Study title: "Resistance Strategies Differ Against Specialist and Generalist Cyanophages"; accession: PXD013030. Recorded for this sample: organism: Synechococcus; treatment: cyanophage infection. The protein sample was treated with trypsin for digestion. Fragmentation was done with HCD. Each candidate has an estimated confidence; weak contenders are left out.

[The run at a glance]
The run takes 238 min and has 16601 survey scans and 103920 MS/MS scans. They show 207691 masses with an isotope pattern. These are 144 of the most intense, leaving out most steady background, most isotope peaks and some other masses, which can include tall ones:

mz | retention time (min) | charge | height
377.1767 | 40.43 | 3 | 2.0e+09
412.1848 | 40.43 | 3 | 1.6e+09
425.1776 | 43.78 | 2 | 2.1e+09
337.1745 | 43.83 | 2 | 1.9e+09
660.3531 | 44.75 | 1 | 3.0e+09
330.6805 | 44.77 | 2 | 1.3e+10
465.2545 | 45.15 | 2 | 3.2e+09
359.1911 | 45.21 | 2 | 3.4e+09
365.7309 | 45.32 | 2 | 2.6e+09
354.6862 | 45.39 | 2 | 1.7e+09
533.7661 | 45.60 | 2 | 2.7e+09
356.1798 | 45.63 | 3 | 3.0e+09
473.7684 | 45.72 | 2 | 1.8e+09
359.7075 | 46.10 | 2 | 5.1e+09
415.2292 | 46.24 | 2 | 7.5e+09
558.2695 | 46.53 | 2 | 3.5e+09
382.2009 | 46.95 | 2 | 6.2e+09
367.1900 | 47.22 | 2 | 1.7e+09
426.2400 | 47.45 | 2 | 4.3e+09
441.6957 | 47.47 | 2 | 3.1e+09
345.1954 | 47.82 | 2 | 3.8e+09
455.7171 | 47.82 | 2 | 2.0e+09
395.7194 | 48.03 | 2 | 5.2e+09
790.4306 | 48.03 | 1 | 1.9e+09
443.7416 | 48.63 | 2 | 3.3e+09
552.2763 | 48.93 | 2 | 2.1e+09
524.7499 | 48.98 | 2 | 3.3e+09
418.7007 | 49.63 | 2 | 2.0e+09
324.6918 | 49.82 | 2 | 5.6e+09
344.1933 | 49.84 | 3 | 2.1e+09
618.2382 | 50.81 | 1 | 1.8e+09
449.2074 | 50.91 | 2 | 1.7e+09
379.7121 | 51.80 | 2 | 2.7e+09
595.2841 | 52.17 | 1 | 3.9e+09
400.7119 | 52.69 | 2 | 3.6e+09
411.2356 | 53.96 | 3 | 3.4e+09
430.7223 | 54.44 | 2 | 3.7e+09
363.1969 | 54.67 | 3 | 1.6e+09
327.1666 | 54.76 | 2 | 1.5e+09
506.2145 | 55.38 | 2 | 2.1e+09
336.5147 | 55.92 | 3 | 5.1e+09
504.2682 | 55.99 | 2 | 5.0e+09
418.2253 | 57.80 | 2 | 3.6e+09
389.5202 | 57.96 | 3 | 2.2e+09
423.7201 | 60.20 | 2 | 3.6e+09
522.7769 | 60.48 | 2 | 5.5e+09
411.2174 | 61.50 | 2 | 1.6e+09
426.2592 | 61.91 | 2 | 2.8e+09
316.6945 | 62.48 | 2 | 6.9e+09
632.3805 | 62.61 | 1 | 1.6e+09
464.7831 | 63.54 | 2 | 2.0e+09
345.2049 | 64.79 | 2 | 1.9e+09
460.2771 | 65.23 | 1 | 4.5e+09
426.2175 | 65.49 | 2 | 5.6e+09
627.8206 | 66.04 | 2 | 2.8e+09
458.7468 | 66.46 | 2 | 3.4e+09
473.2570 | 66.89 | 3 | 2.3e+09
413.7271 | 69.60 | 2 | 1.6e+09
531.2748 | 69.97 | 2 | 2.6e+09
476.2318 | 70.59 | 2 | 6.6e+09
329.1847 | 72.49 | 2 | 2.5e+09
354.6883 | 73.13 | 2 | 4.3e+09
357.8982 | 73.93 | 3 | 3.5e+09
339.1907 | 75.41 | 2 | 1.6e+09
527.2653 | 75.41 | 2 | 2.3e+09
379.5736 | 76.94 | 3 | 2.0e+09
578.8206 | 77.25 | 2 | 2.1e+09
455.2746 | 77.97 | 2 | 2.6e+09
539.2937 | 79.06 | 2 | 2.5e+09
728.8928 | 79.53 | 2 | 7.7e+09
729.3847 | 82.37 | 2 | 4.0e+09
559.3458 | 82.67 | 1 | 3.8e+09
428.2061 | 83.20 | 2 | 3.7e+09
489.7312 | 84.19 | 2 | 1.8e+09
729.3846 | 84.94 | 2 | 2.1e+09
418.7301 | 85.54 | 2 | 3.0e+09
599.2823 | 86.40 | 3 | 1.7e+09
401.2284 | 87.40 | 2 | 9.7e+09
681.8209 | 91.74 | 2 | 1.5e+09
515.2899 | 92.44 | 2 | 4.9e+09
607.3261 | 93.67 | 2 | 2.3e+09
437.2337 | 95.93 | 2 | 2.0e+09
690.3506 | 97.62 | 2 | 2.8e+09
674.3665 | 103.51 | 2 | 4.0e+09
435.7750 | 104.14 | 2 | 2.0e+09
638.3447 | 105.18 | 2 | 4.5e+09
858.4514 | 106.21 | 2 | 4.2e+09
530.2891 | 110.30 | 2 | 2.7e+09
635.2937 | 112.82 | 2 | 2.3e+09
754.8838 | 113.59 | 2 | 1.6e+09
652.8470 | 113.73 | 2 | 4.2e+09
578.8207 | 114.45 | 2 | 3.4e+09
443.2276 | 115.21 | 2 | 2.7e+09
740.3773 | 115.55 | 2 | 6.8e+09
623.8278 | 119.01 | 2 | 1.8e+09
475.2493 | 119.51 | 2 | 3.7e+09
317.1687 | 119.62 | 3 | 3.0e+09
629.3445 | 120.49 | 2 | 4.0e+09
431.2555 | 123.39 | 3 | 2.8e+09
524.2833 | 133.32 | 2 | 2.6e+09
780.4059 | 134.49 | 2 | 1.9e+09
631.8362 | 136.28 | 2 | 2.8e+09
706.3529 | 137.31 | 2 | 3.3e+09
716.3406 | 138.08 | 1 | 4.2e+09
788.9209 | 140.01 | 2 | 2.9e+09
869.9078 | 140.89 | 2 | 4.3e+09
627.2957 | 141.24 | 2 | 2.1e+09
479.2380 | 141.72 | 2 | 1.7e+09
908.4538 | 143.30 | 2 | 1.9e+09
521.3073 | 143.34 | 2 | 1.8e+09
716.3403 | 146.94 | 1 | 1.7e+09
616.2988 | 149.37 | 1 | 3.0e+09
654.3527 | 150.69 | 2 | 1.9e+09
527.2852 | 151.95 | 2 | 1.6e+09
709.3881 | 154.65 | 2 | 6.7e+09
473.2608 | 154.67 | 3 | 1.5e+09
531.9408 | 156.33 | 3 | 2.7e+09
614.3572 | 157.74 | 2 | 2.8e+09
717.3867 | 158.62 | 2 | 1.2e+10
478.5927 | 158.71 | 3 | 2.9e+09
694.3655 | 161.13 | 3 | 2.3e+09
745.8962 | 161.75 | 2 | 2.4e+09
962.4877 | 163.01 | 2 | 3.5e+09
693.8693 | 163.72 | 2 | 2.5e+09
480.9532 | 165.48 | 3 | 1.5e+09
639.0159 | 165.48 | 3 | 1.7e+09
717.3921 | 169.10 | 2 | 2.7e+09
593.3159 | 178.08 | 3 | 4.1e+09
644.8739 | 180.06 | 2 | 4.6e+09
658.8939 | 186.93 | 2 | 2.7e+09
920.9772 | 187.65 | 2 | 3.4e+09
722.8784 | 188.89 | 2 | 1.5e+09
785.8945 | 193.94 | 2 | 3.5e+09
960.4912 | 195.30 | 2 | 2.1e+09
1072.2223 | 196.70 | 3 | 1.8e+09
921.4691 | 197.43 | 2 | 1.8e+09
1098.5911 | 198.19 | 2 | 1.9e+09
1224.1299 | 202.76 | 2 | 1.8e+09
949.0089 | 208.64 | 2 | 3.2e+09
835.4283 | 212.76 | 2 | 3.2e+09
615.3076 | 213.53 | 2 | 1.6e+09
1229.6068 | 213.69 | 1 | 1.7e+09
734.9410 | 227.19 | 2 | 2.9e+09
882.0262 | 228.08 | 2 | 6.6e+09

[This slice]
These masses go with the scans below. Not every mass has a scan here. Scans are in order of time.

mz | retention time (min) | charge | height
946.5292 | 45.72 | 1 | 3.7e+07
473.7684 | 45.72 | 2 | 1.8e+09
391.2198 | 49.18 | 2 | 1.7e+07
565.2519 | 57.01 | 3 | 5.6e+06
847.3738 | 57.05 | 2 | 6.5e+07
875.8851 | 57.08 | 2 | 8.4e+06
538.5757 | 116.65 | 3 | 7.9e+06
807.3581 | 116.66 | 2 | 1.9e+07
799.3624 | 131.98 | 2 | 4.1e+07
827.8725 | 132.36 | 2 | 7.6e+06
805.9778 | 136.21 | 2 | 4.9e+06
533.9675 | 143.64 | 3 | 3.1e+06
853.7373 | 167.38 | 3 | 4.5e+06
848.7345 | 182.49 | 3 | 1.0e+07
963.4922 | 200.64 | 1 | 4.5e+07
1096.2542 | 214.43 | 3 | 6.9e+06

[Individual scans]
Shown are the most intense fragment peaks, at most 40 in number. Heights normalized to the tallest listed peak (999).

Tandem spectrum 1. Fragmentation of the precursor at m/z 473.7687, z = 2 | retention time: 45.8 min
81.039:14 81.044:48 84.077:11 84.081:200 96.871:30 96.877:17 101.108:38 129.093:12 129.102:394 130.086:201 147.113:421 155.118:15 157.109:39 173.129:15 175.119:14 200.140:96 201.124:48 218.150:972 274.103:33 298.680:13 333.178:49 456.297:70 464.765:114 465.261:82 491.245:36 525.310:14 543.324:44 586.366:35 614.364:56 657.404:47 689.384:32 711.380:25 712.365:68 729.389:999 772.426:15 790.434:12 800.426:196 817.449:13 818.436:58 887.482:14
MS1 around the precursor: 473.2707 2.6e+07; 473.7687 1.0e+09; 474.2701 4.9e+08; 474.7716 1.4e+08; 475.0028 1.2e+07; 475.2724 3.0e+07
Peaks accounted for:
mz,ion
147.113,y1+ +K
218.150,y2+ +A
333.178,y3+ +D
491.245,y5+ +SA
689.384,y7+ +VV
790.434,y8+ +T
456.297,b4+
543.324,b5+ +S
614.364,b6+ +A
729.389,b7+ +D
800.426,b8+ +A
129.102,y1-H2O+
130.086,y1-NH3+
200.140,y2-H2O+
201.124,y2-NH3+
772.426,y8-H2O+
525.310,b5-H2O+
298.680,b6-H2O++
711.380,b7-H2O+
712.365,b7-NH3+
586.366,a6+
464.765,precursor-H2O++
465.261,precursor-NH3++
274.103,internal SAD
84.081,imm. K-NH3
101.108,imm. K
Rank 1: RTVVSADAK
Posterior probability: 99%

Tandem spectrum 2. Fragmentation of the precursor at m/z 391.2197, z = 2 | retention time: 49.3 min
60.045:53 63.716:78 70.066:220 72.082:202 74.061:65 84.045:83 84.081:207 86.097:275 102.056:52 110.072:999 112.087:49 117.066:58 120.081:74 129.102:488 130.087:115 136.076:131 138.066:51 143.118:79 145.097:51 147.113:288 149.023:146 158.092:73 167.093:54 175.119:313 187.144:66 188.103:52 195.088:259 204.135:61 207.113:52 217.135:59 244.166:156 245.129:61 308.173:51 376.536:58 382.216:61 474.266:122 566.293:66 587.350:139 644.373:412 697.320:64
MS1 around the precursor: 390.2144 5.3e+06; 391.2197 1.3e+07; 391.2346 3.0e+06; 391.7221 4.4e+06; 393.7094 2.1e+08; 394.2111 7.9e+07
Peaks accounted for:
mz,ion
175.119,y1+ +R
474.266,y4+ +AVE
587.350,y5+ +I
644.373,y6+ +G
195.088,b2+ +HG
308.173,b3+ +I
158.092,y1-NH3+
167.093,a2+
382.216,precursor-H2O++
72.082,imm. V
84.045,imm. E-H2O
86.097,imm. L/I
102.056,imm. E
110.072,imm. H
112.087,imm. R-NH3
Rank 1: HGIAVER
Posterior probability: 99%

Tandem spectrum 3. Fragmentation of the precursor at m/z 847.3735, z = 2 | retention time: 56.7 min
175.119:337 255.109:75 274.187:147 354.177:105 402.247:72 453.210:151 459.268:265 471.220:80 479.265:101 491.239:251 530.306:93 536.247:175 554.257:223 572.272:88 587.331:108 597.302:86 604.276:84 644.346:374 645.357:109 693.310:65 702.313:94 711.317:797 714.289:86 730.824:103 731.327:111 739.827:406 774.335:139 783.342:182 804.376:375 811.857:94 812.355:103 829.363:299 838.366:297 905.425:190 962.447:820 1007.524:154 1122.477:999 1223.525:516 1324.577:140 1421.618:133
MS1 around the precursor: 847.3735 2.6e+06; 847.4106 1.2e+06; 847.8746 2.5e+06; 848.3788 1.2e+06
Peaks accounted for:
mz,ion
175.119,y1+ +R
274.187,y2+ +V
402.247,y3+ +Q
459.268,y4+ +G
530.306,y5+ +A
587.331,y6+ +G
644.346,y7+ +G
804.376,y8+ +C[Carbamidomethyl]
905.425,y9+ +T
453.210,y9++
962.447,y10+ +G
1122.477,y11+ +C[Carbamidomethyl]
1223.525,y12+ +T
1324.577,y13+ +T
1421.618,y14+ +P
711.317,y14++
739.827,y15++ +G
783.342,y16++ +S
811.857,y17++ +G
471.220,b6+
572.272,b7+ +T
702.313,y14-H2O++
730.824,y15-H2O++
774.335,y16-H2O++
255.109,b4-H2O+
554.257,b7-H2O+
714.289,b8-H2O+
838.366,precursor-H2O++
731.327,y15-H2O++ 13C
812.355,y17++ 13C
Rank 1: AGSGPTTC[Carbamidomethyl]GTC[Carbamidomethyl]GGAGQVR
Posterior probability: 99%

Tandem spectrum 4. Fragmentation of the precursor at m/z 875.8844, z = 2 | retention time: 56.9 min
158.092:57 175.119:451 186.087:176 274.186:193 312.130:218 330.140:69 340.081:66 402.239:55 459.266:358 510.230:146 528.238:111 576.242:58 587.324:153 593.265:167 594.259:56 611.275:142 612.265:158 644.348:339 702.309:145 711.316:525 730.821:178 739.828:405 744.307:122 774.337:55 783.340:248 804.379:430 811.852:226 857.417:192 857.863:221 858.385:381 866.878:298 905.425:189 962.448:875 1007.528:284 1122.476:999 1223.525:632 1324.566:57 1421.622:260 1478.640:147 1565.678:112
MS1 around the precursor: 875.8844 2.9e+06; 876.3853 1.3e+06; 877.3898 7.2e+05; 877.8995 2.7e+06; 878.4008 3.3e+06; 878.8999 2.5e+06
Against scan 3, the neutral mass is about 57.02 Da heavier. Recurring here: that scan's y11+, y12+, y13+, y14+, y14++, y15++, y16++ and y17++. Moved by the same mass: scan 3's b6+ to 528.238.
Peaks accounted for:
mz,ion
175.119,y1+ +R
274.186,y2+ +V
459.266,y4+ +GQ
587.324,y6+ +GA
644.348,y7+ +G
804.379,y8+ +C[Carbamidomethyl]
905.425,y9+ +T
962.448,y10+ +G
1122.476,y11+ +C[Carbamidomethyl]
1223.525,y12+ +T
612.265,y12++
1324.566,y13+ +T
1421.622,y14+ +P
711.316,y14++
1478.640,y15+ +G
739.828,y15++
1565.678,y16+ +S
783.340,y16++
811.852,y17++ +G
186.087,b2+ +[Carbamidomethyl]-AG
330.140,b4+ +SG
528.238,b6+ +PT
702.309,y14-H2O++
730.821,y15-H2O++
774.337,y16-H2O++
312.130,b4-H2O+
510.230,b6-H2O+
611.275,b7-H2O+
158.092,a2+
866.878,precursor-H2O++
Rank 1: [Carbamidomethyl]-AGSGPTTC[Carbamidomethyl]GTC[Carbamidomethyl]GGAGQVR
Posterior probability: 65%
Runners-up: something unlisted (confidence 35%)

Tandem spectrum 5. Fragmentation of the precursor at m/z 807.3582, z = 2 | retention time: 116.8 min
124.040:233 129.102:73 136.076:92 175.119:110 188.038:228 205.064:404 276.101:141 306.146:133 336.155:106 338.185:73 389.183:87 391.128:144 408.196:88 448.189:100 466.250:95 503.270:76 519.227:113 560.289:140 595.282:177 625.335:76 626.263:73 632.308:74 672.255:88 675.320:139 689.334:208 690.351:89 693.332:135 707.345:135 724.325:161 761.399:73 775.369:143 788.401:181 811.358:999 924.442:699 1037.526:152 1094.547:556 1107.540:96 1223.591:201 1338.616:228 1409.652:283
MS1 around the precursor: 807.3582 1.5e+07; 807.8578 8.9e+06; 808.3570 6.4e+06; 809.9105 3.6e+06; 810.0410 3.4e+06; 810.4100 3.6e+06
Peaks accounted for:
mz,ion
175.119,y1+ +R
338.185,y2+ +Y
595.282,y4+ +EQ
724.325,y5+ +E
811.358,y6+ +S
924.442,y7+ +I
1037.526,y8+ +L
1094.547,y9+ +G
1223.591,y10+ +E
1338.616,y11+ +D
1409.652,y12+ +A
205.064,b2+ +GM[Oxidation]
276.101,b3+ +A
391.128,b4+ +D
136.076,imm. Y
Rank 1: GM[Oxidation]ADEGLISEEQYR
Posterior probability: 99%

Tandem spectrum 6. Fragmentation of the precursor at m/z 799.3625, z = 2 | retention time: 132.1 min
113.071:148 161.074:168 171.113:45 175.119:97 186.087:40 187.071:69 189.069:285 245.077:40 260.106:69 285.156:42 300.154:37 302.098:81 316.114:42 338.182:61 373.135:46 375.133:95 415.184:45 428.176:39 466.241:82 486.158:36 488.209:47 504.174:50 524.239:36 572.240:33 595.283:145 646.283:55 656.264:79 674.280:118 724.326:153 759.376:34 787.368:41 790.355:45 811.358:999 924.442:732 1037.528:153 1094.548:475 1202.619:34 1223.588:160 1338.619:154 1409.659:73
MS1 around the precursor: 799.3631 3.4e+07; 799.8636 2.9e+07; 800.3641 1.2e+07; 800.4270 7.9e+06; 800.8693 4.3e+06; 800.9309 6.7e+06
Relative to scan 5, this peptide measures about 15.99 Da lighter. The peaks in common include scan 5's y5+, y6+, y7+, y8+, y9+, y10+, y11+ and y12+. Moved by the same mass: scan 5's b2+ to 189.069, b3+ to 260.106, b4+ to 375.133.
Peaks accounted for:
mz,ion
175.119,y1+ +R
338.182,y2+ +Y
466.241,y3+ +Q
595.283,y4+ +E
724.326,y5+ +E
811.358,y6+ +S
924.442,y7+ +I
1037.528,y8+ +L
1094.548,y9+ +G
1223.588,y10+ +E
1338.619,y11+ +D
1409.659,y12+ +A
189.069,b2+ +GM
260.106,b3+ +A
375.133,b4+ +D
504.174,b5+ +E
674.280,b7+ +GL
787.368,b8+ +I
656.264,b7-H2O+
161.074,a2+
646.283,a7+
790.355,precursor-H2O++
171.113,internal GL
187.071,internal AD
245.077,internal DE
300.154,internal EGL
302.098,internal DEG
316.114,internal ADE
373.135,internal ADEG
415.184,internal DEGL
Rank 1: GMADEGLISEEQYR
Posterior probability: 99%

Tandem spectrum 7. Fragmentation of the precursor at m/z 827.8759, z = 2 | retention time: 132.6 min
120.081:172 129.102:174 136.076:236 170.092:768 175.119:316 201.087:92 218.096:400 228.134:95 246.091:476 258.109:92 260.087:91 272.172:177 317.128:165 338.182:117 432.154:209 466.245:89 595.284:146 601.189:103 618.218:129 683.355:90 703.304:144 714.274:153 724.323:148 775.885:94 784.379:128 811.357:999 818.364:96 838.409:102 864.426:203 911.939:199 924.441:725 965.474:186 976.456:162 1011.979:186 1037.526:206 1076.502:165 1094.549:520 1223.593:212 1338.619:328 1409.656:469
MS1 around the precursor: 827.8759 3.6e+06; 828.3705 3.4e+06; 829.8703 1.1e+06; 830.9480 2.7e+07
Compared with scan 6, the neutral mass is about 57.03 Da heavier. Shared peaks include that scan's y5+, y6+, y7+, y8+, y9+, y10+, y11+ and y12+. Shifted by that mass: scan 6's b2+ to 246.091, b3+ to 317.128, b4+ to 432.154.
Peaks accounted for:
mz,ion
175.119,y1+ +R
338.182,y2+ +Y
466.245,y3+ +Q
595.284,y4+ +E
724.323,y5+ +E
811.357,y6+ +S
924.441,y7+ +I
1037.526,y8+ +L
1094.549,y9+ +G
1223.593,y10+ +E
1338.619,y11+ +D
1409.656,y12+ +A
246.091,b2+ +[Carbamidomethyl]-GM
317.128,b3+ +A
432.154,b4+ +D
618.218,b6+ +EG
218.096,a2+
258.109,internal EQ
136.076,imm. Y
Rank 1: [Carbamidomethyl]-GMADEGLISEEQYR
Posterior probability: 50%
Runners-up: GM[Carbamidomethyl]ADEGLISEEQYR (confidence 20%); something unlisted (confidence 30%)
The peaks do not settle the modification site.

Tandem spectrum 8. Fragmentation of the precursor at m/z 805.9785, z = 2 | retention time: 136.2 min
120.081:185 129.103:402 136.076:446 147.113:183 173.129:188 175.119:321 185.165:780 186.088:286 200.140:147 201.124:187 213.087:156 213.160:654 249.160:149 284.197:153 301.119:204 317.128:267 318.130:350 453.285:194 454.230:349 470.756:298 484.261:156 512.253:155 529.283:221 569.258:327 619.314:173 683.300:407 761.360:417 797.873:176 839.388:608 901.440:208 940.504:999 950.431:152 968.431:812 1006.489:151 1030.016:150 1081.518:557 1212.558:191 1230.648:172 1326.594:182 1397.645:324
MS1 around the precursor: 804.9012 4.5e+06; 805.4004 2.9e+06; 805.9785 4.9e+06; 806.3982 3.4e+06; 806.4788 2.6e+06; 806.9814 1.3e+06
Peaks accounted for: -
Rank 1: no reliable match

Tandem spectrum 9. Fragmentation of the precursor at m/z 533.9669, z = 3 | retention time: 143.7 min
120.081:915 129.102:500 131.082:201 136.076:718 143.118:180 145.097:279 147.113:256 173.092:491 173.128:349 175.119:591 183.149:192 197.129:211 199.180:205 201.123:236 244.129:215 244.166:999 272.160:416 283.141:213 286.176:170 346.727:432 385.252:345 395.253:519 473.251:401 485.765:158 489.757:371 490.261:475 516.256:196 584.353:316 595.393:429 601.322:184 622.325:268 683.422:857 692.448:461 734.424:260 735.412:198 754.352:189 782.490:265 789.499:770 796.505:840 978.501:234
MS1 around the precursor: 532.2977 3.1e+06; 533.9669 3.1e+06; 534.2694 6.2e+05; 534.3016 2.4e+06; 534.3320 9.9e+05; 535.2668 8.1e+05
Peaks accounted for:
mz,ion
175.119,y1+ +R
385.252,y3+ +PI
595.393,y5+ +PL
692.448,y6+ +P
346.727,y6++
789.499,y7+ +P
395.253,y7++
173.092,b2+ +TA
244.129,b3+ +A
145.097,a2+
283.141,internal PGQ
Rank 1: TAALDGPGQPPPLPIR
Posterior probability: 90%

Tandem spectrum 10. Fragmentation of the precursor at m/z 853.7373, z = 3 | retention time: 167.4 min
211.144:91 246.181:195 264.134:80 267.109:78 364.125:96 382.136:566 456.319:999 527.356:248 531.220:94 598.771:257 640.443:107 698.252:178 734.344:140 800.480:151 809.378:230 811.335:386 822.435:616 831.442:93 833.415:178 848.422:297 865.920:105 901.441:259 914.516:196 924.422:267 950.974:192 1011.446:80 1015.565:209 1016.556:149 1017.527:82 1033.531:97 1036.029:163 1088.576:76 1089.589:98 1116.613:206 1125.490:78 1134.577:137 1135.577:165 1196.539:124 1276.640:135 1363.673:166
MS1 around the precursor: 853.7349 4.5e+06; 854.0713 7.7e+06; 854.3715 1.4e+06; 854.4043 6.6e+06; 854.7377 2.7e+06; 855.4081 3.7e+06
Peaks accounted for:
mz,ion
246.181,y2+ +VK
456.319,y4+ +PI
527.356,y5+ +A
640.443,y6+ +L
800.480,y7+ +C[Carbamidomethyl]
914.516,y8+ +N
1015.565,y9+ +T
1116.613,y10+ +T
1276.640,y11+ +C[Carbamidomethyl]
1363.673,y12+ +S
267.109,b2+ +HE
382.136,b3+ +D
698.252,b5+ +W[Oxidation]N
811.335,b6+ +I
924.422,b7+ +L
1011.446,b8+ +S
1125.490,b9+ +N
1196.539,b10+ +A
598.771,b10++
364.125,b3-H2O+
211.144,internal PI
Rank 1: HEDW[Oxidation]NILSNASC[Carbamidomethyl]TTNC[Carbamidomethyl]LAPIVK
Posterior probability: 75%
Runners-up: something unlisted (confidence 25%)

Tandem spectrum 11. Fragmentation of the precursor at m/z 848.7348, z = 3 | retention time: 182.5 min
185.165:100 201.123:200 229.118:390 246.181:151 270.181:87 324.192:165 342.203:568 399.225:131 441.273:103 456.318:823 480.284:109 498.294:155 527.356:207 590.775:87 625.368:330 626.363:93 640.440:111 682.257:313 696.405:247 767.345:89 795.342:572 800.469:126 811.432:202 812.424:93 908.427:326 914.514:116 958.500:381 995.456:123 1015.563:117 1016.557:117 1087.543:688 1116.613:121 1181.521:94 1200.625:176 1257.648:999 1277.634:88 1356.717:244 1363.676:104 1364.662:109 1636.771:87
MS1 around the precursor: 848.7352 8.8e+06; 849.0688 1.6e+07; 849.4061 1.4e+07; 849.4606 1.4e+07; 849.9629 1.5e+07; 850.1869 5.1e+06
Peaks accounted for:
mz,ion
246.181,y2+ +VK
456.318,y4+ +PI
527.356,y5+ +A
640.440,y6+ +L
800.469,y7+ +C[Carbamidomethyl]
914.514,y8+ +N
1015.563,y9+ +T
1116.613,y10+ +T
1363.676,y12+ +SC[Carbamidomethyl]
1636.771,y15+ +SN[Deamidated]A
682.257,b5+
795.342,b6+ +I
908.427,b7+ +L
995.456,b8+ +S
1181.521,b10+ +N[Deamidated]A
767.345,a6+
Rank 1: HEDWNILSN[Deamidated]ASC[Carbamidomethyl]TTNC[Carbamidomethyl]LAPIVK
Posterior probability: 95%

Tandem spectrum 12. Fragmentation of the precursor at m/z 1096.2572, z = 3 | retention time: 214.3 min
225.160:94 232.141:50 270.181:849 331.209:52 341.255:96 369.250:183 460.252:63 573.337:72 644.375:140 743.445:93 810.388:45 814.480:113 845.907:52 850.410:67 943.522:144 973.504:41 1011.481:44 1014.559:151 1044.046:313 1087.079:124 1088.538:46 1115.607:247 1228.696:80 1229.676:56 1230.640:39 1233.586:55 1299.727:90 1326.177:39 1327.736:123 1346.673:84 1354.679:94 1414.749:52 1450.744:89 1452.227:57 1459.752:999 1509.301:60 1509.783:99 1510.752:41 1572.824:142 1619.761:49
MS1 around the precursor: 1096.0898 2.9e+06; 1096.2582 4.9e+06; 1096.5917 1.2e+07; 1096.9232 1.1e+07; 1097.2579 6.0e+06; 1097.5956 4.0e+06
Peaks accounted for:
mz,ion
232.141,y2+ +GR
331.209,y3+ +V
460.252,y4+ +E
573.337,y5+ +L
644.375,y6+ +A
743.445,y7+ +V
814.480,y8+ +A
943.522,y9+ +E
1014.559,y10+ +A
1115.607,y11+ +T
1228.696,y12+ +L
1299.727,y13+ +A
1414.749,y14+ +D
1572.824,y16+ +GT
1326.177,y27++
1354.679,y28++ +G
1459.752,y30++ +PL
270.181,b3+ +GVI
369.250,b4+ +V
1450.744,y30-H2O++
341.255,a4+
Rank 1: GVIVPLGSTEQHGPTGAIGTDALTAEAVALEVGR
Posterior probability: 90%

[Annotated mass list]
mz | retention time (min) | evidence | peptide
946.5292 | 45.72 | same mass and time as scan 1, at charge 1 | RTVVSADAK
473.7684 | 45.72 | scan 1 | RTVVSADAK
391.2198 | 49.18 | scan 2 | HGIAVER
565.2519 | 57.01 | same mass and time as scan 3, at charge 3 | AGSGPTTC[Carbamidomethyl]GTC[Carbamidomethyl]GGAGQVR
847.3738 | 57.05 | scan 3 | AGSGPTTC[Carbamidomethyl]GTC[Carbamidomethyl]GGAGQVR
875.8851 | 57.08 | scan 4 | [Carbamidomethyl]-AGSGPTTC[Carbamidomethyl]GTC[Carbamidomethyl]GGAGQVR (uncertain)
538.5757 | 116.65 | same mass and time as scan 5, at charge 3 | GM[Oxidation]ADEGLISEEQYR
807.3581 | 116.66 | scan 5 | GM[Oxidation]ADEGLISEEQYR
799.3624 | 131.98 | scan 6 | GMADEGLISEEQYR
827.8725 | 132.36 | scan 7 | [Carbamidomethyl]-GMADEGLISEEQYR (uncertain)
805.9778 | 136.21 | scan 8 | unlabelled
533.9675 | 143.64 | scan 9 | TAALDGPGQPPPLPIR
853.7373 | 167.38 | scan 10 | HEDW[Oxidation]NILSNASC[Carbamidomethyl]TTNC[Carbamidomethyl]LAPIVK (uncertain)
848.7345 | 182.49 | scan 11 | HEDWNILSN[Deamidated]ASC[Carbamidomethyl]TTNC[Carbamidomethyl]LAPIVK
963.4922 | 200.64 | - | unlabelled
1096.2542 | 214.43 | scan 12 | GVIVPLGSTEQHGPTGAIGTDALTAEAVALEVGR